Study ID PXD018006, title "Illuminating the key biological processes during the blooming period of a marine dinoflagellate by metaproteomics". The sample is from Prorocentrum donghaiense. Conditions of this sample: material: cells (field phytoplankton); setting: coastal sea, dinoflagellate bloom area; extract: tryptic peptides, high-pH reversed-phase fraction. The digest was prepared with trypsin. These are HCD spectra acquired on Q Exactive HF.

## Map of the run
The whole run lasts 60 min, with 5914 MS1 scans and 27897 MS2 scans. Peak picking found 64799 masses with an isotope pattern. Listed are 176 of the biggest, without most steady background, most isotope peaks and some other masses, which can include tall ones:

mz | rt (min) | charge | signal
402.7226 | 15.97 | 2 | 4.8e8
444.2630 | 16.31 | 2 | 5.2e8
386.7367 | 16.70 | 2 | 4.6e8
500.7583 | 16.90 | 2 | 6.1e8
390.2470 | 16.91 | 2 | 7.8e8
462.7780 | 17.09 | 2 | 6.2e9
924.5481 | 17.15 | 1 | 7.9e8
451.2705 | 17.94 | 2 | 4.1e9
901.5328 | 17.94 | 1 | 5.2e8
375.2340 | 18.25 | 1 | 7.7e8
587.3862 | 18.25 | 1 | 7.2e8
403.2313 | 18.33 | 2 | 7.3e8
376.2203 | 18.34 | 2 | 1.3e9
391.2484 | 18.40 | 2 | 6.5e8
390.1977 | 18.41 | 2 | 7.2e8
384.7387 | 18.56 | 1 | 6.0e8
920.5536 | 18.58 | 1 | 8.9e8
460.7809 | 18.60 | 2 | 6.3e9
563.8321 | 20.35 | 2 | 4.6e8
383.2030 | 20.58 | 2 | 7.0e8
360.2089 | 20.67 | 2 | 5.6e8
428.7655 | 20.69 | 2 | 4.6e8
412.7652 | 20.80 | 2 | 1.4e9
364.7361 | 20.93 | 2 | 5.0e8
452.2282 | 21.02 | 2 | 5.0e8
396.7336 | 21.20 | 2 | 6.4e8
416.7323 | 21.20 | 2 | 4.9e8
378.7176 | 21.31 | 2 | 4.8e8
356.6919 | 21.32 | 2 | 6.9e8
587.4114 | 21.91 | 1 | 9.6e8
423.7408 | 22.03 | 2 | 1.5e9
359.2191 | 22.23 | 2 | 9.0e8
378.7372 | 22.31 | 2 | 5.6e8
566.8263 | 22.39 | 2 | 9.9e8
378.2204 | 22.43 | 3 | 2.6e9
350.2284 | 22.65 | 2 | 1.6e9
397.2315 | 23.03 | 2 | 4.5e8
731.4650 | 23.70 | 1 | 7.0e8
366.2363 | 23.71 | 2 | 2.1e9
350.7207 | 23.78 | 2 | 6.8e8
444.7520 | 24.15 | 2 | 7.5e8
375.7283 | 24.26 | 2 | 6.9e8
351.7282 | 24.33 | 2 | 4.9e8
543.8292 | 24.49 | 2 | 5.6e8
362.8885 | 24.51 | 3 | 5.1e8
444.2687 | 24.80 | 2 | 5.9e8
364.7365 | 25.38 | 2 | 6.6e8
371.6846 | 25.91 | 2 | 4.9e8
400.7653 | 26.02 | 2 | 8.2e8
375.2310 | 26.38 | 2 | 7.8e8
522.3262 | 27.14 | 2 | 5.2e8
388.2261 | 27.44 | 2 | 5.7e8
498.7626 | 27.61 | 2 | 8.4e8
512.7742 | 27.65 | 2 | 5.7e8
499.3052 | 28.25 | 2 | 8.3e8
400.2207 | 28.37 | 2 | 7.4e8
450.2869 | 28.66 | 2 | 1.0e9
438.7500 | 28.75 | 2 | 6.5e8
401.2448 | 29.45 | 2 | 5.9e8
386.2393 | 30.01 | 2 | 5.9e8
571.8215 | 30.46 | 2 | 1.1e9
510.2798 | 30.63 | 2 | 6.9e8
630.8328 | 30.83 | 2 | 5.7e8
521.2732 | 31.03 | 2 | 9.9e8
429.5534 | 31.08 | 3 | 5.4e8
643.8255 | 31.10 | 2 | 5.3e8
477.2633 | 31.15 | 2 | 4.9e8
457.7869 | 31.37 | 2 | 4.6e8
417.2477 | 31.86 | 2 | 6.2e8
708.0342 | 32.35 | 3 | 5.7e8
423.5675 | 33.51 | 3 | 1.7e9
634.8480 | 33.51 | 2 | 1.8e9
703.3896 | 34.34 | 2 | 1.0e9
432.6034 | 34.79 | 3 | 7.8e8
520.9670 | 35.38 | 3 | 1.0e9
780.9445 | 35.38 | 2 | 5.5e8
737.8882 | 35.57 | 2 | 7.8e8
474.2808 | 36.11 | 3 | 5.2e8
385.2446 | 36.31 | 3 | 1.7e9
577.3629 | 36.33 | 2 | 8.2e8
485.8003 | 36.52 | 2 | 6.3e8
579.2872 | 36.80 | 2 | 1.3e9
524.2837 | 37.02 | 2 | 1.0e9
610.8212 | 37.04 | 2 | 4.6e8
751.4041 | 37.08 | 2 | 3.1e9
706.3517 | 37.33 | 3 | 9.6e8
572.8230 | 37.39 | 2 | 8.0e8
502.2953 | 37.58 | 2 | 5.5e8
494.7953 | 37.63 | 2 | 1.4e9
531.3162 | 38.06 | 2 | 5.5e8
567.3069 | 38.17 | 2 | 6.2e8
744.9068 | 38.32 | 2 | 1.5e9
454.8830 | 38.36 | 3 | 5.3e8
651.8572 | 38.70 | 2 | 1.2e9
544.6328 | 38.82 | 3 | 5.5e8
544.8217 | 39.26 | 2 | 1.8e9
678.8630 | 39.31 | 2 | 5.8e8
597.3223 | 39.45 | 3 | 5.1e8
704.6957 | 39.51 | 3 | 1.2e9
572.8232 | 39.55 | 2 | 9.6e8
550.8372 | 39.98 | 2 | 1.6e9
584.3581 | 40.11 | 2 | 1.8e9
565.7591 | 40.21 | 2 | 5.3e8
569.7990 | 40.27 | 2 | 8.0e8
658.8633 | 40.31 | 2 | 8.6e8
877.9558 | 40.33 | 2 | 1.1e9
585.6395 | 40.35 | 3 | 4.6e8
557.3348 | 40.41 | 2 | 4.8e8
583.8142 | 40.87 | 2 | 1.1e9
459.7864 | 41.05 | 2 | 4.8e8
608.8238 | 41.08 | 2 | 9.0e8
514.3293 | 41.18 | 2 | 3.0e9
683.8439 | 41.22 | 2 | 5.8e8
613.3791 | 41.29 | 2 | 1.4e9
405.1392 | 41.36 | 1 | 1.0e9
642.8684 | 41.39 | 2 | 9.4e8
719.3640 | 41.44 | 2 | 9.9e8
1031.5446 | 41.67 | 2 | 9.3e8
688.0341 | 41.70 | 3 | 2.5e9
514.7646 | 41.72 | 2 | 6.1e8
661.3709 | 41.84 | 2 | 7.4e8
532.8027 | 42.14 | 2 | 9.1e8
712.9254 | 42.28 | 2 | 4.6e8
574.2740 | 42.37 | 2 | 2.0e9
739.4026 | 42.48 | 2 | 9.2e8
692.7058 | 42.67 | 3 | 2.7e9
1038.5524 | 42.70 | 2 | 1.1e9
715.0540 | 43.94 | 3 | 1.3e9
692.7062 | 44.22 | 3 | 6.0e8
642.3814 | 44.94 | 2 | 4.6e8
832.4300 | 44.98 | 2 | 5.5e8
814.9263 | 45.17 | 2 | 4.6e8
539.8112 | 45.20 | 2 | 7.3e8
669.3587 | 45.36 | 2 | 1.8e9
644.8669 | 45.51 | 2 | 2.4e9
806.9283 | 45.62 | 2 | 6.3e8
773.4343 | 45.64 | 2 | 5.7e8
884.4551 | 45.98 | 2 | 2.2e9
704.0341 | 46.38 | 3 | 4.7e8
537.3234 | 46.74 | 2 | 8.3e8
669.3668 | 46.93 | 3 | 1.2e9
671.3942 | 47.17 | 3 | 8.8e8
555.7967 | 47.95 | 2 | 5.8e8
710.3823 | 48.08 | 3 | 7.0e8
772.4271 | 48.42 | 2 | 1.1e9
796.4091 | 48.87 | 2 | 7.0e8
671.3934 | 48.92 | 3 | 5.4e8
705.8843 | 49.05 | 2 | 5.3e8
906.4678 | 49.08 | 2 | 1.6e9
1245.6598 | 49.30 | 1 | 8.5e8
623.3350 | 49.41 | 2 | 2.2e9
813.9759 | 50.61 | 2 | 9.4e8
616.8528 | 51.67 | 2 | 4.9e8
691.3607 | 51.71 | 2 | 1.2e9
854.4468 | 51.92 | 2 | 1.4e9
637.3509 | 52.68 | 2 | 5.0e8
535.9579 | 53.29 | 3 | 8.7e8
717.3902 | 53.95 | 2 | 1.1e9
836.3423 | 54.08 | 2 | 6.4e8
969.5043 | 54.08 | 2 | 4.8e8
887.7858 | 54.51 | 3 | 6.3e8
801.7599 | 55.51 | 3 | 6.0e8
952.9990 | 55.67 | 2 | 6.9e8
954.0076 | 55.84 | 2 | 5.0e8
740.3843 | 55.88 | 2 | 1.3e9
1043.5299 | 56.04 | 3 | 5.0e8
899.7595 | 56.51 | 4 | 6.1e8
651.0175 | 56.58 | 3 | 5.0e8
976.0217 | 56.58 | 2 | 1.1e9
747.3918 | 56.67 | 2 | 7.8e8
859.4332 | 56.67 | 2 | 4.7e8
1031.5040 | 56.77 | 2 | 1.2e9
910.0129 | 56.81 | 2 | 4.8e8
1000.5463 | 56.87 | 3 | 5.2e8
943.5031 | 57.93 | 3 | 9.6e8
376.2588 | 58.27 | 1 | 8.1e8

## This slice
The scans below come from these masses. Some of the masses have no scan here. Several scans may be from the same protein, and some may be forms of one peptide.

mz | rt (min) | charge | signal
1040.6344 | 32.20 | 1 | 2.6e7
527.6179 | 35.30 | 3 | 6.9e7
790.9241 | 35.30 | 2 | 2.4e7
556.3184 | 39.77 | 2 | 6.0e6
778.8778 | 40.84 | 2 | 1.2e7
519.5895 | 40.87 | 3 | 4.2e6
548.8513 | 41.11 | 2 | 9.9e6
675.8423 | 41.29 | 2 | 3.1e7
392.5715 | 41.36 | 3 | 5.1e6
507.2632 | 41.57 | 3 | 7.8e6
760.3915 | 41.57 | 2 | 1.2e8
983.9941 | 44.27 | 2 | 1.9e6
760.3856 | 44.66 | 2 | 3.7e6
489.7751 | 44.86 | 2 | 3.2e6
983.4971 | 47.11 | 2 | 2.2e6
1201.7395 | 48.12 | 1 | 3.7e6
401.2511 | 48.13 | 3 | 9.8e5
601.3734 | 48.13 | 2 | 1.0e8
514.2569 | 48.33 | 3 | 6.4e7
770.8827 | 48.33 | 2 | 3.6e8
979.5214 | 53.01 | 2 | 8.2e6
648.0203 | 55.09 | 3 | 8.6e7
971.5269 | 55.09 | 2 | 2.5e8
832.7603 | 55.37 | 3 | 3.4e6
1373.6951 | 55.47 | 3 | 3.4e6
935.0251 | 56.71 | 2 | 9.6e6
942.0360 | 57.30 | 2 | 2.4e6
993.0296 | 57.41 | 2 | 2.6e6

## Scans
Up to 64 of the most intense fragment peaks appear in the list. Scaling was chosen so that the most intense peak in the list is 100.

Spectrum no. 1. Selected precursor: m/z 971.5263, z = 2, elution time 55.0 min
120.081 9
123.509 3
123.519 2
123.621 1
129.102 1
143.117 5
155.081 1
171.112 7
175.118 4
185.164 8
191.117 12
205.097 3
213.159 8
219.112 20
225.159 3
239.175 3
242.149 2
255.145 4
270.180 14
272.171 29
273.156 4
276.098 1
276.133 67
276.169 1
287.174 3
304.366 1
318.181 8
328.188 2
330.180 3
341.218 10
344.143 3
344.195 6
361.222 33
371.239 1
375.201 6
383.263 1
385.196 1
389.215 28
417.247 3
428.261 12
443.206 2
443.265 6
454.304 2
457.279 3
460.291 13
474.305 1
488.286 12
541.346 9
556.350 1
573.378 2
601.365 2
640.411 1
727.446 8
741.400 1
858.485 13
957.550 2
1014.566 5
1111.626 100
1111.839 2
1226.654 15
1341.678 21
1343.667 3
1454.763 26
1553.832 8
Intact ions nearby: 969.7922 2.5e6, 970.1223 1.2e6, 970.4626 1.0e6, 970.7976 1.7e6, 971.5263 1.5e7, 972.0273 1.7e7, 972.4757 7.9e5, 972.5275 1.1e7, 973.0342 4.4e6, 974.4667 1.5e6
Interpretation: AFGLVLDDPGVMSVLGVPR (confidence 0.99)
Source protein: Uncharacterized protein (PCOR1329_LOCUS33387, A0ABN9SXB7, Prorocentrum cordatum)
Ion assignments: {"y11": 1111.626, "b3": 276.133, "a4": 361.222, "y2": 272.171, "b4": 389.215, "y14": 1454.763, "y13": 1341.678, "b2": 219.112, "y12": 1226.654, "internal GLV": 270.180, "y8": 858.485, "a5": 460.291, "y4": 428.261, "a2": 191.117, "b5": 488.286, "imm. F": 120.081, "y5": 541.346, "internal LV-CO": 185.164, "y15": 1553.832, "y7": 727.446, "internal FGL": 318.181, "internal LV": 213.159, "internal GL": 171.112, "y10": 1014.566, "internal GL-CO": 143.117, "y2-NH3": 255.145, "y1": 175.118, "internal FGLV": 417.247, "internal FG": 205.097, "internal LDD": 344.143, "y9": 957.550, "a6": 573.378, "b6": 601.365, "internal VLD": 328.188, "y6": 640.411, "internal GLVL": 383.263, "internal PG": 155.081, "y3": 371.239}

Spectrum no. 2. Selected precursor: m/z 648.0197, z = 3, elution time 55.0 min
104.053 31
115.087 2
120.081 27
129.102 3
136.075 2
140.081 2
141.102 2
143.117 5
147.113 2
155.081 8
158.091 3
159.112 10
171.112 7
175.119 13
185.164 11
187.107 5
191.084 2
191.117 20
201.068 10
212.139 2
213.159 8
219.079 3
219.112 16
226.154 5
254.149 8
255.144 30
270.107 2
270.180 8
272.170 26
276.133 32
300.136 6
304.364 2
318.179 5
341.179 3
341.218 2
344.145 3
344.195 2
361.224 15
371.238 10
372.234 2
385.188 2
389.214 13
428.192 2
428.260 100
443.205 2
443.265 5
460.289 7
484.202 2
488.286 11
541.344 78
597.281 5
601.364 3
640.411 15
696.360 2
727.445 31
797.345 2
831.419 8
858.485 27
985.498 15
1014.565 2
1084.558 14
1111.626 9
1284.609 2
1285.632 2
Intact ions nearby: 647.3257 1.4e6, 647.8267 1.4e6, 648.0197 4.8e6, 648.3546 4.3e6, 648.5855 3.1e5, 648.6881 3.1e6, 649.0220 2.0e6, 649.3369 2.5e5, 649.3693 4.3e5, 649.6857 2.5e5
The same neutral mass as scan 1, at another charge and at about the same time. Shared peaks include scan 1's y3, y4, y5, y6, y7, y8, y10 and y11.
Interpretation: AFGLVLDDPGVMSVLGVPR (confidence 0.99)
Source protein: Uncharacterized protein (PCOR1329_LOCUS33387, A0ABN9SXB7, Prorocentrum cordatum)
Ion assignments: {"y4": 428.260, "y5": 541.344, "b3": 276.133, "imm. M": 104.053, "y7": 727.445, "y2-NH3": 255.144, "y8": 858.485, "imm. F": 120.081, "y2": 272.170, "a2": 191.117, "b2": 219.112, "a4": 361.224, "y6": 640.411, "b10": 985.498, "b11": 1084.558, "y1": 175.119, "b4": 389.214, "internal LV-CO": 185.164, "b5": 488.286, "internal MS-H2O": 201.068, "y3": 371.238, "internal SV-CO": 159.112, "y11": 1111.626, "internal PG": 155.081, "b8": 831.419, "internal LV": 213.159, "internal PGV": 254.149, "internal GLV": 270.180, "internal GL": 171.112, "a5": 460.289, "internal SV": 187.107, "internal GL-CO": 143.117, "internal FGL": 318.179, "internal LDD": 344.145, "y1-NH3": 158.091, "b6": 601.364, "internal MS": 219.079, "internal DPG": 270.107, "internal PGVM": 385.188, "y10": 1014.565, "b13-H2O": 1284.609, "internal MS-CO": 191.084}

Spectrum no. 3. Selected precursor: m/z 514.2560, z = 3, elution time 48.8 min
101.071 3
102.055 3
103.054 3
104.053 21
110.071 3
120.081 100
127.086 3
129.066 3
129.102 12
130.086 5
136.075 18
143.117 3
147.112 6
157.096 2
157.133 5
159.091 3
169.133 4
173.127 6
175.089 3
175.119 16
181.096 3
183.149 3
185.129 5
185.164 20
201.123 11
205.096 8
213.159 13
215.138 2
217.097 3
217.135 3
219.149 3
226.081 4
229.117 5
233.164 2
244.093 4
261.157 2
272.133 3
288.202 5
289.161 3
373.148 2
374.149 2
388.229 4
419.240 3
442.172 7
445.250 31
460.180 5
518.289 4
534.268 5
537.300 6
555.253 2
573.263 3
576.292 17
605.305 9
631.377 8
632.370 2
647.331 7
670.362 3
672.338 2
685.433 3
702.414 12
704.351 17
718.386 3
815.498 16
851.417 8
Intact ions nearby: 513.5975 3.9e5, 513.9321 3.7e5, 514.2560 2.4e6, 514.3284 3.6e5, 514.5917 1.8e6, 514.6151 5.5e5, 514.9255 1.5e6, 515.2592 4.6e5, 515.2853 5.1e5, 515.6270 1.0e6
Interpretation: ENFSIVFGAMGVNR (confidence 0.99)
Source protein: Vacuolar proton pump subunit B (PCOR1329_LOCUS85538, A0ABN9YG72, Prorocentrum cordatum)
Ion assignments: {"imm. F": 120.081, "y4": 445.250, "imm. M": 104.053, "internal IV-CO": 185.164, "y5": 576.292, "y7": 704.351, "y1": 175.119, "internal IV": 213.159, "internal GV-CO": 129.102, "internal SI": 201.123, "internal FG": 205.096, "y8": 851.417, "y6": 647.331, "internal SI-CO": 173.127, "b4-H2O": 460.180, "b2": 244.093, "b2-H2O": 226.081, "y3": 388.229, "internal GA-CO": 101.071, "a1": 102.055, "b5-H2O": 573.263, "y2": 289.161, "y2-NH3": 272.133, "internal GA": 129.066, "b6-H2O": 672.338, "b3-H2O": 373.148, "internal GV": 157.096}

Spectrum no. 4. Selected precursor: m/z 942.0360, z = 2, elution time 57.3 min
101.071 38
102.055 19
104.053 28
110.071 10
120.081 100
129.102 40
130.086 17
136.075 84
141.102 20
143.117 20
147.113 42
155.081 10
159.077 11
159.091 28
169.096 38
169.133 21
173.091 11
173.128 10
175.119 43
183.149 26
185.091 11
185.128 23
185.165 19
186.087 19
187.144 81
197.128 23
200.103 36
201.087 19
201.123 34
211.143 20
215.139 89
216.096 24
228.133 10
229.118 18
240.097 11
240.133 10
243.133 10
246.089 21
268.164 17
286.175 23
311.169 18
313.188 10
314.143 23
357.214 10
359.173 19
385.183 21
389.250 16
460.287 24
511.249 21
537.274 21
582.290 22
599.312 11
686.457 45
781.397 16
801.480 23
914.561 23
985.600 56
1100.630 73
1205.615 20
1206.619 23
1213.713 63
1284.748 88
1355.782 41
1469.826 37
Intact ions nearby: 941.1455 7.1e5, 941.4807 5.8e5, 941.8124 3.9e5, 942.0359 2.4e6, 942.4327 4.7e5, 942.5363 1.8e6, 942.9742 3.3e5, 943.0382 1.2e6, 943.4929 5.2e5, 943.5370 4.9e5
Interpretation: unassigned

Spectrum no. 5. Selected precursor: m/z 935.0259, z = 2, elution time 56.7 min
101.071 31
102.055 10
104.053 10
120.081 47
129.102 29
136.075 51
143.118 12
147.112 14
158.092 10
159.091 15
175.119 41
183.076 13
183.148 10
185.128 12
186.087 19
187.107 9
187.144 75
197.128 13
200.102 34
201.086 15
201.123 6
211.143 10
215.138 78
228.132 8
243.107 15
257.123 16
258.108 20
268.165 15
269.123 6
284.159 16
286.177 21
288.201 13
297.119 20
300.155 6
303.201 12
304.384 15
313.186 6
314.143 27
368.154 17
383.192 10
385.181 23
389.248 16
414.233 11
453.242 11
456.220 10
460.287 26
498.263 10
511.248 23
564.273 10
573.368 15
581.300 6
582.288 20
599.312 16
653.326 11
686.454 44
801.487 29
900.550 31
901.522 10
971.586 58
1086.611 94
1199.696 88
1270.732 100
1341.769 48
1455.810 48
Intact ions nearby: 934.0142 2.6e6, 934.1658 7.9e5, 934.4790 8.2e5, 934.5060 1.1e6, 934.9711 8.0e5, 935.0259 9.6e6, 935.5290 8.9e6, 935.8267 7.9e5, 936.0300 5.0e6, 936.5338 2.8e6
Interpretation: TLAQNAALDAVDLLATLR (confidence 0.99)
Source protein: T-complex protein 1 subunit alpha (PCOR1329_LOCUS52851, A0ABN9V0R7, Prorocentrum cordatum)
Ion assignments: {"y12": 1270.732, "y10": 1086.611, "y11": 1199.696, "b2": 215.138, "a2": 187.144, "y9": 971.586, "y13": 1341.769, "y14": 1455.810, "y6": 686.454, "y1": 175.119, "internal AQ": 200.102, "imm. Q": 101.071, "y8": 900.550, "y7": 801.487, "internal AQN": 314.143, "y4": 460.287, "b5-NH3": 511.248, "internal AQNA": 385.181, "b3": 286.177, "b6-NH3": 582.288, "internal NA": 186.087, "b6": 599.312, "y3": 389.248, "internal NAA": 257.123, "y5": 573.368, "b3-H2O": 268.165, "internal QN": 243.107, "b2-H2O": 197.128, "y2": 288.201, "internal LA": 185.128, "b7-NH3": 653.326, "b4": 414.233, "y1-NH3": 158.092, "internal LAQ": 313.186, "b6-H2O": 581.300, "internal ALD": 300.155}

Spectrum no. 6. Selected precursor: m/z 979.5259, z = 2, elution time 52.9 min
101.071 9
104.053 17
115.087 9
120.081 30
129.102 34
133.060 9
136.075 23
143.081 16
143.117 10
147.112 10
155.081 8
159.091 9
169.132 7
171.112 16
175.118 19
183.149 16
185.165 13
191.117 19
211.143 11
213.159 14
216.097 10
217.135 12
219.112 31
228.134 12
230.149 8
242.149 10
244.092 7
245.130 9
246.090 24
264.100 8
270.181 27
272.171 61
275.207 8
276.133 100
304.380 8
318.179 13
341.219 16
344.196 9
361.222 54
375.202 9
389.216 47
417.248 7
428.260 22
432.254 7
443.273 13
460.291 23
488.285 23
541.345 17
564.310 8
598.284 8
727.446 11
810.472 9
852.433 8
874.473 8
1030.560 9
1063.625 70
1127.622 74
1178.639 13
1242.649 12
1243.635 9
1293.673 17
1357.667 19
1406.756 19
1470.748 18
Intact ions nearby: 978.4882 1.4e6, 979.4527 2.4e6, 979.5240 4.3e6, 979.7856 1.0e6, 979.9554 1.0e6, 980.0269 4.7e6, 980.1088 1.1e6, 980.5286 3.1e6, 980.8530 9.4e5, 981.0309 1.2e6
Compared with scan 1, this peptide measures about 16.00 Da heavier. Recurring here: scan 1's b3, b4, b5, y1, y2, y4, y5 and y7. Moved by the same mass: that scan's y8 to 874.473, y10 to 1030.560, y11 to 1127.622, y12 to 1242.649, y13 to 1357.667.
Interpretation: AFGLVLDDPGVM[Oxidation]SVLGVPR (confidence 0.99)
Source protein: Uncharacterized protein (PCOR1329_LOCUS33387, A0ABN9SXB7, Prorocentrum cordatum)
Ion assignments: {"b3": 276.133, "y11": 1127.622, "y11-CH4SO": 1063.625, "y2": 272.171, "a4": 361.222, "b4": 389.216, "b2": 219.112, "imm. F": 120.081, "internal GLV": 270.181, "a5": 460.291, "b5": 488.285, "y4": 428.260, "y1": 175.118, "a2": 191.117, "y13": 1357.667, "y14-CH4SO": 1406.756, "y14": 1470.748, "y13-CH4SO": 1293.673, "imm. M": 104.053, "y5": 541.345, "internal GL": 171.112, "internal LV": 213.159, "internal LV-CO": 185.165, "internal FGL": 318.179, "y12": 1242.649, "y7": 727.446, "internal GL-CO": 143.117, "y10": 1030.560, "y8": 874.473, "internal PG": 155.081, "y11^2+": 564.310, "internal FGLV": 417.248}

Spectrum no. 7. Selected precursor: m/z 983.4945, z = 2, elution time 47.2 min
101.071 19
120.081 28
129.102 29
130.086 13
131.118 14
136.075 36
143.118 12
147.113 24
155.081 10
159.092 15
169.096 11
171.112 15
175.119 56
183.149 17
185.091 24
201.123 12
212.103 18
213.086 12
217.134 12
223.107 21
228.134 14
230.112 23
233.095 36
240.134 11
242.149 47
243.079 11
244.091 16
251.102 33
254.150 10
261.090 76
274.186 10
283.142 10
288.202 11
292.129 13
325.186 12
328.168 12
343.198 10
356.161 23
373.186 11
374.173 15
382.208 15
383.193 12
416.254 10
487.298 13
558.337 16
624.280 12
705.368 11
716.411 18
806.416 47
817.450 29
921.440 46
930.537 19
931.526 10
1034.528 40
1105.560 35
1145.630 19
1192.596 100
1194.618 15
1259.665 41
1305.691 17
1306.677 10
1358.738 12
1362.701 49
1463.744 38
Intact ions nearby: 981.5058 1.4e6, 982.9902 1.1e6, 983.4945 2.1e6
Interpretation: EMIQTGISAIDTMNSVVR via the M+1 peak (confidence 0.99)
Source protein: Vacuolar proton pump subunit B (PCOR1329_LOCUS85538, A0ABN9YG72, Prorocentrum cordatum)
Ion assignments: {"y11": 1192.596, "b2": 261.090, "y1": 175.119, "y13": 1362.701, "y7": 806.416, "internal IQ": 242.149, "y8": 921.440, "y9": 1034.528, "y14": 1463.744, "a2": 233.095, "y10": 1105.560, "b3-H2O": 356.161, "internal QT": 230.112, "imm. Q": 101.071, "internal QT-H2O": 212.103, "internal GI": 171.112, "b3": 374.173, "internal IS": 201.123, "internal GI-CO": 143.118, "internal IQT-H2O": 325.186, "y6": 705.368, "b2-H2O": 243.079, "internal IQT": 343.198, "y2": 274.186}

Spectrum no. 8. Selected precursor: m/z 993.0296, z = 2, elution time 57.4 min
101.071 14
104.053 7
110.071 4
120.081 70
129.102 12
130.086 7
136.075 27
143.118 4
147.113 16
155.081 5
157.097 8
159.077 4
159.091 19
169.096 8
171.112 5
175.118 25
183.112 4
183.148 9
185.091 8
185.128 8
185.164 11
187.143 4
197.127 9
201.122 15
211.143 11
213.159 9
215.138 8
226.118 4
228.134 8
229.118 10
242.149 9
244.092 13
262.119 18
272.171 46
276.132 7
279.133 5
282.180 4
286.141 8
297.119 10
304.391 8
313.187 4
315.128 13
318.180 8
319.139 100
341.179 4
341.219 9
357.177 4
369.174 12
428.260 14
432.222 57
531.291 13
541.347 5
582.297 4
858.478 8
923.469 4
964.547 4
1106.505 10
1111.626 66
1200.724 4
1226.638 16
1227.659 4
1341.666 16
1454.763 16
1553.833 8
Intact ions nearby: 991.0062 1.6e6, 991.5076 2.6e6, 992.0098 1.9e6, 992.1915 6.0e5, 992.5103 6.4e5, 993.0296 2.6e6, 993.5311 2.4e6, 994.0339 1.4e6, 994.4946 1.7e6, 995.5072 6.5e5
Against scan 1, the neutral mass is about 43.01 Da heavier. Recurring here: scan 1's y1, y2, y4, y5, y8, y11, y14 and y15. Moved by the same mass: that scan's b2 to 262.119, b3 to 319.139, b4 to 432.222, b5 to 531.291.
Interpretation: [Carbamyl]-AFGLVLDDPGVMSVLGVPR (confidence 0.90)
Source protein: Uncharacterized protein (PCOR1329_LOCUS33387, A0ABN9SXB7, Prorocentrum cordatum)
Ion assignments: {"b3": 319.139, "imm. F": 120.081, "y11": 1111.626, "b4": 432.222, "y2": 272.171, "y1": 175.118, "b2": 262.119, "y14": 1454.763, "internal LD-CO": 201.122, "y4": 428.260, "b5": 531.291, "internal DPGV": 369.174, "internal GV-CO": 129.102, "internal LV-CO": 185.164, "internal LD": 229.118, "internal LV": 213.159, "internal VP": 197.127, "internal GV": 157.097, "y15": 1553.833, "y8": 858.478, "internal FGL": 318.180, "imm. M": 104.053, "internal GL": 171.112, "internal PG": 155.081, "y5": 541.347, "internal GL-CO": 143.118}

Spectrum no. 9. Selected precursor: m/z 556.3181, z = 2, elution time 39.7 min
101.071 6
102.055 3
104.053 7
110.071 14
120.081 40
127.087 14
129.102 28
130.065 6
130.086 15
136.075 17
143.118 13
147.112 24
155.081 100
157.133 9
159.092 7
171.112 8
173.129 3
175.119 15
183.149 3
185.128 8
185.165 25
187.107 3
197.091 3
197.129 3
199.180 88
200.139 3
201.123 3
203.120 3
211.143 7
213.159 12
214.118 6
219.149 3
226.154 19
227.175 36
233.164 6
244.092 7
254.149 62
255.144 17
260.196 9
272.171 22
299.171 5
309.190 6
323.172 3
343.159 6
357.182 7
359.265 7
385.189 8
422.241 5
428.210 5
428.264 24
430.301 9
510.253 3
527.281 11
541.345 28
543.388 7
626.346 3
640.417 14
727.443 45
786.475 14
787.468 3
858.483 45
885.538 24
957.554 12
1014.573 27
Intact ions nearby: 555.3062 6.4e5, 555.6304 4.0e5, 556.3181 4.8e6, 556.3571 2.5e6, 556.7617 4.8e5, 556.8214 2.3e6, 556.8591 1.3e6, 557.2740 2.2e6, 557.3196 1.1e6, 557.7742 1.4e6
Relative to scan 2, the neutral mass is about 830.42 Da lighter. Recurring here: that scan's y1, y2, y4, y5, y6, y7, y8 and y10. Shifted by that mass: that scan's b10 to 155.081 (b2 here), b11 to 254.149 (b3 here).
Interpretation: PGVMSVLGVPR (confidence 0.99)
Source protein: Uncharacterized protein (PCOR1329_LOCUS33387, A0ABN9SXB7, Prorocentrum cordatum)
Ion assignments: {"b2": 155.081, "b3": 254.149, "y8": 858.483, "y7": 727.443, "y5": 541.345, "y10": 1014.573, "internal VL-CO": 185.165, "y4": 428.264, "y2": 272.171, "a3": 226.154, "y2-NH3": 255.144, "y1": 175.119, "a2": 127.087, "y6": 640.417, "internal LG-CO": 143.118, "y9": 957.554, "internal VL": 213.159, "internal LG": 171.112, "b4": 385.189, "imm. M": 104.053, "internal VP": 197.129, "internal SV": 187.107}

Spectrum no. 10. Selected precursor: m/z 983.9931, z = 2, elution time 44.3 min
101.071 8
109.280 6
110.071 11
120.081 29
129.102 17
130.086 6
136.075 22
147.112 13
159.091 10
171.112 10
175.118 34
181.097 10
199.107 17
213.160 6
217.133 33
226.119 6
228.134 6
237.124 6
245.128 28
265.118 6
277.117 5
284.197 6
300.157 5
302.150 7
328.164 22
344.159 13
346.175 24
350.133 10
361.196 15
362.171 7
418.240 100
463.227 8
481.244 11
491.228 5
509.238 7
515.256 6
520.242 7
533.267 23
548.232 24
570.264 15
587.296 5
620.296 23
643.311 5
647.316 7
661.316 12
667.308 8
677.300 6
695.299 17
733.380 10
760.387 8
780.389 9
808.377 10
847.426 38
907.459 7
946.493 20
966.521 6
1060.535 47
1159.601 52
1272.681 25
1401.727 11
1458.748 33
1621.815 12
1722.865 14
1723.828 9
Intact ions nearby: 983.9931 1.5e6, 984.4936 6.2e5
Interpretation: FPTYGEIVNVNLSDGSVR (confidence 0.99)
Source protein: Vacuolar proton pump subunit B (PCOR1329_LOCUS85538, A0ABN9YG72, Prorocentrum cordatum)
Ion assignments: {"y4": 418.240, "y11": 1159.601, "y10": 1060.535, "y8": 847.426, "y1": 175.118, "a2": 217.133, "y14": 1458.748, "imm. F": 120.081, "b2": 245.128, "y12": 1272.681, "b3": 346.175, "internal PTYGE": 548.232, "y5": 533.267, "y6": 620.296, "b3-H2O": 328.164, "imm. Y": 136.075, "y9": 946.493, "b6": 695.299, "internal PT": 199.107, "y16": 1722.865, "internal PTY-H2O": 344.159, "y15": 1621.815, "internal PTYGEI": 661.316, "a4": 481.244, "y13": 1401.727, "internal PT-CO": 171.112, "internal PT-H2O": 181.097, "internal YGE": 350.133, "y7": 733.380, "b7": 808.377, "a7": 780.389, "a6": 667.308, "b4": 509.238, "internal PTY": 362.171, "b8": 907.459, "y5-H2O": 515.256, "internal TY-CO": 237.124, "internal TY": 265.118, "internal NL": 228.134, "internal IV": 213.160, "b4-H2O": 491.228, "internal GEI": 300.157}

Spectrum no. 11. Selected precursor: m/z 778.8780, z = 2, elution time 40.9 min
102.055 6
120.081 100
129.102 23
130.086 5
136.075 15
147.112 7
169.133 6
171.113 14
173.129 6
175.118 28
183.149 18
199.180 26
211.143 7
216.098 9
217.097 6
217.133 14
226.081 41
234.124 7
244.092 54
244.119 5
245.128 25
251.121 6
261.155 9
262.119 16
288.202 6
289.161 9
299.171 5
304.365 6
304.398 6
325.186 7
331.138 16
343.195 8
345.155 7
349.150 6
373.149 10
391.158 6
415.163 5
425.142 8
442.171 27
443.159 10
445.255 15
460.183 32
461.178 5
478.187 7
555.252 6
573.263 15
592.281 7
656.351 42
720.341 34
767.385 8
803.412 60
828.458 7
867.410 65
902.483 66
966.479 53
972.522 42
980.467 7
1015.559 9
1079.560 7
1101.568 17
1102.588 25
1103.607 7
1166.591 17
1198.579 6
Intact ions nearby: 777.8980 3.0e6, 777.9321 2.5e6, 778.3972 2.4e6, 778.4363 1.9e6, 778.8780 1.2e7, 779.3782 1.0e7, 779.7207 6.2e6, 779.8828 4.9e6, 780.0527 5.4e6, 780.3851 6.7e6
Relative to scan 3, this peptide measures about 16.00 Da heavier. Recurring here: that scan's b2, y1, y2 and y4. Shifted by that mass: that scan's y5 to 592.281, y7 to 720.341, y8 to 867.410.
Interpretation: ENFSIVFGAM[Oxidation]GVNR (confidence 0.99)
Source protein: Vacuolar proton pump subunit B (PCOR1329_LOCUS85538, A0ABN9YG72, Prorocentrum cordatum)
Ion assignments: {"imm. F": 120.081, "y9-CH4SO": 902.483, "y8": 867.410, "y8-CH4SO": 803.412, "b2": 244.092, "y9": 966.479, "b2-H2O": 226.081, "y7": 720.341, "b4-H2O": 460.183, "y1": 175.118, "y11-CH4SO": 1102.588, "y11": 1166.591, "internal NFS-H2O": 331.138, "internal NF": 262.119, "b5-H2O": 573.263, "y4": 445.255, "b3-H2O": 373.149, "y10-CH4SO": 1015.559, "y2": 289.161, "a2": 216.098, "b4": 478.187, "internal NF-CO": 234.124, "y5": 592.281, "y10": 1079.560, "internal NFS": 349.150, "a1": 102.055, "b3": 391.158}

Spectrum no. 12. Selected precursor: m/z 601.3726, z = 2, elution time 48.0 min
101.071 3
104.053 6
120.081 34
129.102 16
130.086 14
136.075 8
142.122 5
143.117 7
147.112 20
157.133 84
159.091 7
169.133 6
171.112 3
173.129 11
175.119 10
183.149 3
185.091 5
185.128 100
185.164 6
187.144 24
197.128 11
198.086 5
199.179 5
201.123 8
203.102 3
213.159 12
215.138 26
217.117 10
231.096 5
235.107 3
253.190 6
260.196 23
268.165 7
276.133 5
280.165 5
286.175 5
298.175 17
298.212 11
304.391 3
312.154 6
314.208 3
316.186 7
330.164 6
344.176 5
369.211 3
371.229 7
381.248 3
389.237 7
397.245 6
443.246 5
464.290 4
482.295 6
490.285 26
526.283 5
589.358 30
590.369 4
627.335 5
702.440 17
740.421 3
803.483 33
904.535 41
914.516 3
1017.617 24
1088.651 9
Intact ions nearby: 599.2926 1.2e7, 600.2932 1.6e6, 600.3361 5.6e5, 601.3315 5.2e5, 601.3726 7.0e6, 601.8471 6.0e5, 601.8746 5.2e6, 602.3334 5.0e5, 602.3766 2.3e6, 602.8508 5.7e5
Interpretation: LALTTIVTELK (confidence 0.99)
Source protein: RPN1 N-terminal domain-containing protein (PCOR1329_LOCUS2386, A0ABN9PMC5, Prorocentrum cordatum)
Ion assignments: {"b2": 185.128, "a2": 157.133, "y8": 904.535, "y7": 803.483, "y5": 589.358, "y4": 490.285, "internal LT": 215.138, "y9": 1017.617, "internal LT-CO": 187.144, "y2": 260.196, "y1": 147.112, "internal LTT-H2O": 298.175, "y6": 702.440, "y1-H2O": 129.102, "y1-NH3": 130.086, "internal IV": 213.159, "internal VT-CO": 173.129, "b3": 298.212, "internal LT-H2O": 197.128, "y10": 1088.651, "internal VT": 201.123, "y3": 389.237, "y3-H2O": 371.229, "internal LTT": 316.186, "internal VTE-H2O": 312.154, "internal VTE": 330.164, "b5-H2O": 482.295, "internal IV-CO": 185.164, "internal IVTE": 443.246, "y5-H2O^2+": 286.175, "internal TE": 231.096, "internal TT-H2O": 185.091, "internal TIV": 314.208, "b4-H2O": 381.248, "internal TT": 203.102}

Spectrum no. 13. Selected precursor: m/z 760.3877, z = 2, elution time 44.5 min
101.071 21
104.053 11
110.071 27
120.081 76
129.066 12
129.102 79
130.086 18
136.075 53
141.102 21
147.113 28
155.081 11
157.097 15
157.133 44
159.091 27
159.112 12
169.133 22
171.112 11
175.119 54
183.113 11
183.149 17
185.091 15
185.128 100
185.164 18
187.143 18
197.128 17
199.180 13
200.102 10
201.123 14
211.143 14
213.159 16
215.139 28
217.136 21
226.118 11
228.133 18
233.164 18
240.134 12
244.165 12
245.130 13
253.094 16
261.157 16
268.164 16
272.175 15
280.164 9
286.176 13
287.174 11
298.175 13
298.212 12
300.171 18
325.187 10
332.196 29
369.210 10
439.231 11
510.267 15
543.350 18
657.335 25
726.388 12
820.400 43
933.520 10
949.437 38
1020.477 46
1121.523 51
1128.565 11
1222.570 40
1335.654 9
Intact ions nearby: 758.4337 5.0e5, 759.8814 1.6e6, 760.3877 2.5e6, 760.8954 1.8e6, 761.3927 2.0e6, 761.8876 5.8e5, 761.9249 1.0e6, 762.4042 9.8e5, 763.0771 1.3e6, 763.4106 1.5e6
Interpretation: LALTTAEYFAYTR (confidence 0.90)
Source protein: Vacuolar proton pump subunit B (PCOR1329_LOCUS85538, A0ABN9YG72, Prorocentrum cordatum)
Ion assignments: {"b2": 185.128, "imm. F": 120.081, "y1": 175.119, "imm. Y": 136.075, "y9": 1121.523, "y8": 1020.477, "a2": 157.133, "y6": 820.400, "y10": 1222.570, "y7": 949.437, "internal LT": 215.139, "y5": 657.335, "internal LT-CO": 187.143, "internal LT-H2O": 197.128, "internal ALT-H2O": 268.164, "y4": 510.267, "internal ALT": 286.176, "b3": 298.212, "y3": 439.231, "y11": 1335.654}

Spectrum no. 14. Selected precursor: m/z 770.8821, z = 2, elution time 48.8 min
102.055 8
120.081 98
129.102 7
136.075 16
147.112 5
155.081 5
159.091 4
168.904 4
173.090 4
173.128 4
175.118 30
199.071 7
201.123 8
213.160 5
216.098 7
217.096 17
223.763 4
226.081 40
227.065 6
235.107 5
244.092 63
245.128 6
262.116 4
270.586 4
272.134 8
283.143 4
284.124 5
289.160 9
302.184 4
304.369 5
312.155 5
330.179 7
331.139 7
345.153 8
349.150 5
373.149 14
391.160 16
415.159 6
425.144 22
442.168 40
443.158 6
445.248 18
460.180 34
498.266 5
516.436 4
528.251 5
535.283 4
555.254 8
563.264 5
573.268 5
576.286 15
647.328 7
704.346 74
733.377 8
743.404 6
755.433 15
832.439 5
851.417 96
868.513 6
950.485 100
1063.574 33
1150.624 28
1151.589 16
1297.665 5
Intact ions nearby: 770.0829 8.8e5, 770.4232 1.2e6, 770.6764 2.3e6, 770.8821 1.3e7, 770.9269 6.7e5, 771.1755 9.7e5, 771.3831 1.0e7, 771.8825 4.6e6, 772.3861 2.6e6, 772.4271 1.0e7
Same neutral mass as scan 3, at another charge and at about the same time. Shared peaks include scan 3's b2, y1, y2, y4, y5, y6, y7 and y8.
Interpretation: ENFSIVFGAMGVNR (confidence 0.99)
Source protein: Vacuolar proton pump subunit B (PCOR1329_LOCUS85538, A0ABN9YG72, Prorocentrum cordatum)
Ion assignments: {"y9": 950.485, "imm. F": 120.081, "y8": 851.417, "y7": 704.346, "b2": 244.092, "b2-H2O": 226.081, "b4-H2O": 460.180, "y10": 1063.574, "y1": 175.118, "y4": 445.248, "internal FS-H2O": 217.096, "b3": 391.160, "y5": 576.286, "b3-H2O": 373.149, "y2": 289.160, "y2-NH3": 272.134, "a1": 102.055, "internal SI": 201.123, "a2": 216.098, "y6": 647.328, "internal NFS-H2O": 331.139, "b2-NH3": 227.065, "internal FS": 235.107, "b5-H2O": 573.268, "y12": 1297.665, "internal NFS": 349.150, "internal IV": 213.160, "internal NF": 262.116, "internal SI-CO": 173.128}

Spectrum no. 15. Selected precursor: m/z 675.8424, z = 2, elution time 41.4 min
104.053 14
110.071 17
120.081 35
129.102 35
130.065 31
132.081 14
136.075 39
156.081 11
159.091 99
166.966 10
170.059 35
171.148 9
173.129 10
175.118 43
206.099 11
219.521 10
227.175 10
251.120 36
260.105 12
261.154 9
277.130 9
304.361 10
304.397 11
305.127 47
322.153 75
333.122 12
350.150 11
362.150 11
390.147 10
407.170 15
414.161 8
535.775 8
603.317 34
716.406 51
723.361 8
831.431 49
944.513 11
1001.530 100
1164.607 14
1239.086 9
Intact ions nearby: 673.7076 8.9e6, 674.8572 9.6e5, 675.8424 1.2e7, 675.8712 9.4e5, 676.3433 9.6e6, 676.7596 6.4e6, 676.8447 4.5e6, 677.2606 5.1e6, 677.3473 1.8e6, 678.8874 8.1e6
Interpretation: WYGLDLTNGGVR (confidence 0.99)
Source protein: T-complex protein 1 subunit alpha (PCOR1329_LOCUS52851, A0ABN9V0R7, Prorocentrum cordatum)
Ion assignments: {"y10": 1001.530, "imm. W": 159.091, "a2": 322.153, "y7": 716.406, "y8": 831.431, "y1": 175.118, "imm. Y": 136.075, "y6": 603.317, "b3": 407.170, "y11": 1164.607, "b2": 350.150, "y9": 944.513}

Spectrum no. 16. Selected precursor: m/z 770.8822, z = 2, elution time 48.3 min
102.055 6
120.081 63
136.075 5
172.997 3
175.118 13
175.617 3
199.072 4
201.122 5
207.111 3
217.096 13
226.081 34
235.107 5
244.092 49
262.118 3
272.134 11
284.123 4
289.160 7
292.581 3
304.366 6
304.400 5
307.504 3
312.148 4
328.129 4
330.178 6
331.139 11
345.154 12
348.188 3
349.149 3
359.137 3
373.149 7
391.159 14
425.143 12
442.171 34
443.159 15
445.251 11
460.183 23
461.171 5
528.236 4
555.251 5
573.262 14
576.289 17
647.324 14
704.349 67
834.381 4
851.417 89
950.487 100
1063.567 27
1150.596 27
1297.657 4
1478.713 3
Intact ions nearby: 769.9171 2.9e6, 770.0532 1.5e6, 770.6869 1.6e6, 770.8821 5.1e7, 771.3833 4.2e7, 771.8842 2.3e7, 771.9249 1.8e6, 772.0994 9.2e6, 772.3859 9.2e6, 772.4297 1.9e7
The same precursor as scan 14. Shared peaks include scan 14's y4, y5, y6, y7, y8, y9, y10 and y12.
Interpretation: ENFSIVFGAMGVNR (confidence 0.99)
Source protein: Vacuolar proton pump subunit B (PCOR1329_LOCUS85538, A0ABN9YG72, Prorocentrum cordatum)
Ion assignments: {"y9": 950.487, "y8": 851.417, "y7": 704.349, "imm. F": 120.081, "b2": 244.092, "b2-H2O": 226.081, "y10": 1063.567, "y11": 1150.596, "b4-H2O": 460.183, "y5": 576.289, "y6": 647.324, "b3": 391.159, "b5-H2O": 573.262, "y1": 175.118, "internal FS-H2O": 217.096, "y2-NH3": 272.134, "y4": 445.251, "internal NFS-H2O": 331.139, "y2": 289.160, "b3-H2O": 373.149, "internal FSI-H2O": 330.178, "a1": 102.055, "internal SI": 201.122, "internal FS": 235.107, "b4-NH3": 461.171, "y12": 1297.657, "y8-NH3": 834.381, "internal NFS": 349.149, "internal NF": 262.118, "internal FSI": 348.188, "internal FS-CO": 207.111}

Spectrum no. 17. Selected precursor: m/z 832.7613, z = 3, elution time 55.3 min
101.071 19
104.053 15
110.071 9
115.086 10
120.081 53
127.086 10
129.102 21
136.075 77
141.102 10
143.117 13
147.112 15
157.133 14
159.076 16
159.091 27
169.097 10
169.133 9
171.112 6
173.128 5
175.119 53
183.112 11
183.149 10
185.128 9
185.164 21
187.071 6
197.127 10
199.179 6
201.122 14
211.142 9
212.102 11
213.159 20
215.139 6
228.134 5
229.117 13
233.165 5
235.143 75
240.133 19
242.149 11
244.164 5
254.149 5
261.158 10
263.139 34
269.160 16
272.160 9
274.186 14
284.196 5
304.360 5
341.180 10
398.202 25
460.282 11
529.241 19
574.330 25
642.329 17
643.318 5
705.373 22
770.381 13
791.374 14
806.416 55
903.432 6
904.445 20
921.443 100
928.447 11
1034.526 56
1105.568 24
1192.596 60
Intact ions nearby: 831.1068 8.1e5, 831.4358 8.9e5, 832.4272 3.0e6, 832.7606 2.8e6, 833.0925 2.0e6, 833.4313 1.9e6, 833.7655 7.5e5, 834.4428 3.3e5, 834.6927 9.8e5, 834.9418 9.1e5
Interpretation: VYPK[Methyl]E[Methyl]M[Oxidation]IQTGISAIDTMNSVVR (confidence 0.75)
Source protein: Vacuolar proton pump subunit B (PCOR1329_LOCUS85538, A0ABN9YG72, Prorocentrum cordatum), if the peptide is right
Ion assignments: {"y8": 921.443, "imm. Y": 136.075, "a2": 235.143, "y11": 1192.596, "y9": 1034.526, "y7": 806.416, "y1": 175.119, "b2": 263.139, "y5": 574.330, "y10": 1105.568, "y6": 705.373, "imm. Q": 101.071, "internal TG": 159.076, "imm. M": 104.053, "y2": 274.186, "internal IS": 201.122, "internal AI-CO": 157.133, "internal GI-CO": 143.117, "internal ID": 229.117, "y4": 460.282, "internal IS-H2O": 183.112, "internal IQ": 242.149, "internal TGI": 272.160, "internal AI": 185.128, "y8-H2O": 903.432, "internal GI": 171.112, "internal IS-CO": 173.128, "internal TGI-H2O": 254.149}

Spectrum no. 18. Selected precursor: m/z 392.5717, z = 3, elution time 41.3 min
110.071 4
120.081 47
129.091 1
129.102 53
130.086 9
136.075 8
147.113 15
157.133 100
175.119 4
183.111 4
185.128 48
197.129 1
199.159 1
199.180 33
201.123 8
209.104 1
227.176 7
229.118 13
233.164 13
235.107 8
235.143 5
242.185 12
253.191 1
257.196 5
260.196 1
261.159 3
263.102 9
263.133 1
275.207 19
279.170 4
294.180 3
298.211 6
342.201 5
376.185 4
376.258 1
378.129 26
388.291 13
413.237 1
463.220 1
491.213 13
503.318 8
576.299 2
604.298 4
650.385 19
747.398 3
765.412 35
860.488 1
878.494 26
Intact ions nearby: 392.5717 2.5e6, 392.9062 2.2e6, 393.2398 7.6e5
Interpretation: IALLDFDLKK (confidence 0.99)
Source protein: T-complex protein 1 subunit alpha (PCOR1329_LOCUS52851, A0ABN9V0R7, Prorocentrum cordatum)
Ion assignments: {"a2": 157.133, "y1-H2O": 129.102, "b2": 185.128, "imm. F": 120.081, "y6": 765.412, "internal LL-CO": 199.180, "internal DFD": 378.129, "y7": 878.494, "y2": 275.207, "y5": 650.385, "y1": 147.113, "internal LD": 229.118, "internal LDFD": 491.213, "y3": 388.291, "internal LK": 242.185, "internal DF": 263.102, "y1-NH3": 130.086, "internal DF-CO": 235.107, "internal LD-CO": 201.123, "y4": 503.318, "internal LL": 227.176, "b3": 298.211, "y2-H2O": 257.196, "internal LLD": 342.201, "internal LDF": 376.185, "y6-H2O": 747.398, "internal ALLD": 413.237, "y7-H2O": 860.488}

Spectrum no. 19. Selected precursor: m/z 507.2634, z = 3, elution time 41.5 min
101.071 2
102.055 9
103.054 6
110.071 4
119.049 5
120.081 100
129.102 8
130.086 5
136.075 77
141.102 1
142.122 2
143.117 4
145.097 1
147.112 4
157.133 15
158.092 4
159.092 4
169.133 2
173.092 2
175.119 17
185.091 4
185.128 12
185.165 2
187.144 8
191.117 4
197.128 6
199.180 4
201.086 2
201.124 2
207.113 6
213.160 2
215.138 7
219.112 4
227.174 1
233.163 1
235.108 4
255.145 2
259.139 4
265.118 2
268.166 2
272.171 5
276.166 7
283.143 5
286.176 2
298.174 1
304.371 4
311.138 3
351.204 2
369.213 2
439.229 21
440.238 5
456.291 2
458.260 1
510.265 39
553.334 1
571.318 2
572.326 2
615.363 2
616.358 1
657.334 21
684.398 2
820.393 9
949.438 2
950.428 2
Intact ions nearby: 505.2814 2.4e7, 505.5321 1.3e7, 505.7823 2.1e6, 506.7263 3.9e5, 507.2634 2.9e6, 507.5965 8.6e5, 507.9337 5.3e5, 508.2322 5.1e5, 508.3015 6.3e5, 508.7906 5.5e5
Same neutral mass as scan 13, at another charge, but 3 min earlier. The peaks in common include scan 13's b2, y1, y3, y4, y5, y6 and y7.
Interpretation: LALTTAEYFAYTR (confidence 0.98)
Source protein: Vacuolar proton pump subunit B (PCOR1329_LOCUS85538, A0ABN9YG72, Prorocentrum cordatum)
Ion assignments: {"imm. F": 120.081, "imm. Y": 136.075, "y4": 510.265, "y5": 657.334, "y3": 439.229, "y1": 175.119, "a2": 157.133, "b2": 185.128, "y6": 820.393, "imm. E": 102.055, "internal LT-CO": 187.144, "internal LT": 215.138, "y2": 276.166, "internal LT-H2O": 197.128, "internal AY-CO": 207.113, "internal YF-CO": 283.143, "y2-NH3": 259.139, "internal AY": 235.108, "y1-NH3": 158.092, "internal FA-CO": 191.117, "internal FA": 219.112, "internal YF": 311.138, "internal TA": 173.092, "internal ALT": 286.176, "internal ALT-H2O": 268.166, "internal AE": 201.086, "internal YT": 265.118, "y7": 949.438, "internal TA-CO": 145.097, "b6-H2O": 553.334}

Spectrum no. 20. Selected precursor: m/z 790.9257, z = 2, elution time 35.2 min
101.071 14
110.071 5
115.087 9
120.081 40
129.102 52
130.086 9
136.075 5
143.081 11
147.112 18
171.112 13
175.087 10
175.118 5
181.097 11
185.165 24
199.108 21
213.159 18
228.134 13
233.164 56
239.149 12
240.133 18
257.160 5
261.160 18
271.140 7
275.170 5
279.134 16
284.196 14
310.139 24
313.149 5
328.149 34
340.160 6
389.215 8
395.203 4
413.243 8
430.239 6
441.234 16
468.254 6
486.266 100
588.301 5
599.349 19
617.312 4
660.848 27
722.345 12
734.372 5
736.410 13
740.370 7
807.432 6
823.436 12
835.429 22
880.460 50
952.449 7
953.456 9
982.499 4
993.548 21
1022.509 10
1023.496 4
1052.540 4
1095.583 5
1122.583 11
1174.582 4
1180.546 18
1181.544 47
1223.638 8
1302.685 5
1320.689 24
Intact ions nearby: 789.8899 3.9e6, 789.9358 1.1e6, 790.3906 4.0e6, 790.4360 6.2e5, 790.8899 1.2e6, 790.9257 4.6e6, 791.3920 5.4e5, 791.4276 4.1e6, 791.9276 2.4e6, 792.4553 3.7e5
Interpretation: LFPTEIGSHLPGGGAK (confidence 0.99)
Source protein: Amine oxidase (PCOR1329_LOCUS6237, A0ABN9PY27, Prorocentrum cordatum)
Ion assignments: {"y6": 486.266, "a2": 233.164, "y1-H2O": 129.102, "y10": 880.460, "imm. F": 120.081, "internal PTE": 328.149, "y14^2+": 660.848, "y14": 1320.689, "internal PTE-H2O": 310.139, "internal PT": 199.108, "y11": 993.548, "y7": 599.349, "y1": 147.112, "b2": 261.160, "internal PTEI": 441.234, "internal IG": 171.112, "y8": 736.410, "y9": 823.436, "internal PT-H2O": 181.097, "y12": 1122.583, "y1-NH3": 130.086, "y13": 1223.638, "y5": 389.215, "internal PGGGA": 340.160, "y3": 275.170, "imm. H": 110.071, "y14-H2O": 1302.685, "y3-H2O": 257.160, "b10": 1095.583, "b5": 588.301, "internal IGSH": 395.203, "b9": 982.499}

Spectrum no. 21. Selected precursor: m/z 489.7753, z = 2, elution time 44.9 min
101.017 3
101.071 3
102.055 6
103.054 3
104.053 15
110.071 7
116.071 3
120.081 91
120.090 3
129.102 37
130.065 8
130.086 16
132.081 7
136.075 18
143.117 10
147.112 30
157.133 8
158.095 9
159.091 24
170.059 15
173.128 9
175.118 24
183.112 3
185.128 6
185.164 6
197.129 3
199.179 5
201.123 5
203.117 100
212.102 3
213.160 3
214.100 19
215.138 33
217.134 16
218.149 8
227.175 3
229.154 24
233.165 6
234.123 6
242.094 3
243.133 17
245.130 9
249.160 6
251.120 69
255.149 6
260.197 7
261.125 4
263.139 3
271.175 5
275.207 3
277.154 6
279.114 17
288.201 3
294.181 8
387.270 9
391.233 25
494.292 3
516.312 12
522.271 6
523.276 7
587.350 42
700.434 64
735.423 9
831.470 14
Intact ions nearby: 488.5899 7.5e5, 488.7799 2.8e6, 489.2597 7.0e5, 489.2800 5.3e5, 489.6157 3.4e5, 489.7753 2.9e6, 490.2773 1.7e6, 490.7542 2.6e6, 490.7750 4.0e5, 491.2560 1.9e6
Interpretation: FMLAEVLR (confidence 0.99)
Source protein: Methyltransferase type 11 domain-containing protein (PCOR1329_LOCUS63368, A0ABN9W282, Prorocentrum cordatum)
Ion assignments: {"imm. F": 120.081, "a2": 251.120, "y6": 700.434, "y5": 587.350, "y1": 175.118, "b2": 279.114, "imm. M": 104.053, "y7": 831.470, "y4": 516.312, "y1-NH3": 158.095, "y3": 387.270, "y5^2+": 294.181, "imm. E": 102.055, "y2-NH3": 271.175, "y2": 288.201}

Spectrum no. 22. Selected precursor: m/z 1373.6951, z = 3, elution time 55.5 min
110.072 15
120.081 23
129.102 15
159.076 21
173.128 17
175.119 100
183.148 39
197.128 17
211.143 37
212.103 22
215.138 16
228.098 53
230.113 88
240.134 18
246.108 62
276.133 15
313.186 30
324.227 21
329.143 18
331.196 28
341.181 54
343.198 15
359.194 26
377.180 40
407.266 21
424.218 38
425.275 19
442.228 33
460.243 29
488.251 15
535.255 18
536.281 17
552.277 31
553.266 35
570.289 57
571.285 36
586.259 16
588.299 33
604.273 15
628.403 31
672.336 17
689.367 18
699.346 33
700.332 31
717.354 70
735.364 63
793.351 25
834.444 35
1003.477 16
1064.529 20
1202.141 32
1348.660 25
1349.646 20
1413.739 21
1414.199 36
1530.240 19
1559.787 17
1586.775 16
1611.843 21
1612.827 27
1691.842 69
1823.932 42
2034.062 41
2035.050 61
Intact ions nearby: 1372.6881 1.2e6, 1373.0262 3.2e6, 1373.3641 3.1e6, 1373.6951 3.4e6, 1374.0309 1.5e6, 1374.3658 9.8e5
Interpretation: TGSITQFPILTMPN[Deamidated]DDITHPIPDLTGYITEGQIFVDR via the M+2 peak (confidence 0.90)
Source protein: Vacuolar proton pump subunit B (PCOR1329_LOCUS85538, A0ABN9YG72, Prorocentrum cordatum)
Ion assignments: {"y1": 175.119, "internal TQ": 230.113, "b7-H2O": 717.354, "y30^2+": 1691.842, "b7": 735.364, "b3": 246.108, "y18 M+1": 2035.050, "b6-H2O": 570.289, "b4-H2O": 341.181, "b3-H2O": 228.098, "y16": 1823.932, "y18": 2034.062, "internal TQF": 377.180, "internal PI-CO": 183.148, "internal PI": 211.143, "y25^2+": 1414.199, "y7": 834.444, "y12^2+": 699.346, "b6": 588.299, "b5-H2O": 442.228, "b5": 460.243, "a4": 331.196, "b4": 359.194, "imm. F": 120.081, "internal TQ-H2O": 212.103, "b2": 159.076, "y14": 1611.843, "internal PIL": 324.227, "y9": 1064.529, "y27^2+": 1530.240, "internal PILT": 425.275, "y4": 536.281, "internal IT-H2O": 197.128, "y28^2+": 1586.775, "internal IT": 215.138, "imm. H": 110.072, "internal QF": 276.133, "internal ITQ": 343.198}

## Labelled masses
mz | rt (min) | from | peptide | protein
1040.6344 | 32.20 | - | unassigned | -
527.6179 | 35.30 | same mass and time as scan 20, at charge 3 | LFPTEIGSHLPGGGAK | Amine oxidase (A0ABN9PY27)
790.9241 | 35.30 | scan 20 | LFPTEIGSHLPGGGAK | Amine oxidase (A0ABN9PY27)
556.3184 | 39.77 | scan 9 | PGVMSVLGVPR | Uncharacterized protein (A0ABN9SXB7)
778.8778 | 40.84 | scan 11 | ENFSIVFGAM[Oxidation]GVNR | Vacuolar proton pump subunit B (A0ABN9YG72)
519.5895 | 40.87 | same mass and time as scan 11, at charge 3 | ENFSIVFGAM[Oxidation]GVNR | Vacuolar proton pump subunit B (A0ABN9YG72)
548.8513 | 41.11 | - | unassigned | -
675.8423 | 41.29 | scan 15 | WYGLDLTNGGVR | T-complex protein 1 subunit alpha (A0ABN9V0R7)
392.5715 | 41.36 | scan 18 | IALLDFDLKK | T-complex protein 1 subunit alpha (A0ABN9V0R7)
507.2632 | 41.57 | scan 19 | LALTTAEYFAYTR | Vacuolar proton pump subunit B (A0ABN9YG72)
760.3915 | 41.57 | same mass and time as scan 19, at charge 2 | LALTTAEYFAYTR | Vacuolar proton pump subunit B (A0ABN9YG72)
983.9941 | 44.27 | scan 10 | FPTYGEIVNVNLSDGSVR | Vacuolar proton pump subunit B (A0ABN9YG72)
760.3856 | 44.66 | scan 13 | LALTTAEYFAYTR | Vacuolar proton pump subunit B (A0ABN9YG72)
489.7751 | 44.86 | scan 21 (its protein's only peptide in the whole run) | FMLAEVLR | Methyltransferase type 11 domain-containing protein (A0ABN9W282) (rests on one peptide)
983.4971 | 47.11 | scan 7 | EMIQTGISAIDTMNSVVR via the M+1 peak | Vacuolar proton pump subunit B (A0ABN9YG72)
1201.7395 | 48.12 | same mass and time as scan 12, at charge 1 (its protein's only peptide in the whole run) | LALTTIVTELK | RPN1 N-terminal domain-containing protein (A0ABN9PMC5) (rests on one peptide)
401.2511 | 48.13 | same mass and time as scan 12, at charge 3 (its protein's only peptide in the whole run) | LALTTIVTELK | RPN1 N-terminal domain-containing protein (A0ABN9PMC5) (rests on one peptide)
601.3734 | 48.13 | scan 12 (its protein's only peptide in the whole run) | LALTTIVTELK | RPN1 N-terminal domain-containing protein (A0ABN9PMC5) (rests on one peptide)
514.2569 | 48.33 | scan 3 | ENFSIVFGAMGVNR | Vacuolar proton pump subunit B (A0ABN9YG72)
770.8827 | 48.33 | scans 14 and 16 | ENFSIVFGAMGVNR | Vacuolar proton pump subunit B (A0ABN9YG72)
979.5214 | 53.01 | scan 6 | AFGLVLDDPGVM[Oxidation]SVLGVPR | Uncharacterized protein (A0ABN9SXB7)
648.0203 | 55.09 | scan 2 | AFGLVLDDPGVMSVLGVPR | Uncharacterized protein (A0ABN9SXB7)
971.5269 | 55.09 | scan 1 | AFGLVLDDPGVMSVLGVPR | Uncharacterized protein (A0ABN9SXB7)
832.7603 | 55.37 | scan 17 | VYPK[Methyl]E[Methyl]M[Oxidation]IQTGISAIDTMNSVVR (uncertain) | Vacuolar proton pump subunit B (A0ABN9YG72), if the peptide is right
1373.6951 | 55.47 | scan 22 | TGSITQFPILTMPN[Deamidated]DDITHPIPDLTGYITEGQIFVDR via the M+2 peak | Vacuolar proton pump subunit B (A0ABN9YG72)
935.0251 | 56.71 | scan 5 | TLAQNAALDAVDLLATLR | T-complex protein 1 subunit alpha (A0ABN9V0R7)
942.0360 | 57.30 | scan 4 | unassigned | -
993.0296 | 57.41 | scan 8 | [Carbamyl]-AFGLVLDDPGVMSVLGVPR | Uncharacterized protein (A0ABN9SXB7)

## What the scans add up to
- Scans 1, 2, 6, 8 and 9: 2 peptides of Uncharacterized protein (PCOR1329_LOCUS33387, A0ABN9SXB7, Prorocentrum cordatum). These scans cover residues 450-468 of its 1060 residues.
- Scans 3, 7, 10, 11, 13, 14, 16, 19 and 22: 5 peptides of Vacuolar proton pump subunit B (PCOR1329_LOCUS85538, A0ABN9YG72, Prorocentrum cordatum). These scans cover residues 40-57, 143-160, 199-212, 251-263 and 319-355 of its 493 residues. Scan 17 may belong here too.
- Scans 5, 15 and 18: 3 peptides of T-complex protein 1 subunit alpha (PCOR1329_LOCUS52851, A0ABN9V0R7, Prorocentrum cordatum). These scans cover residues 237-246, 454-471 and 491-502 of its 547 residues.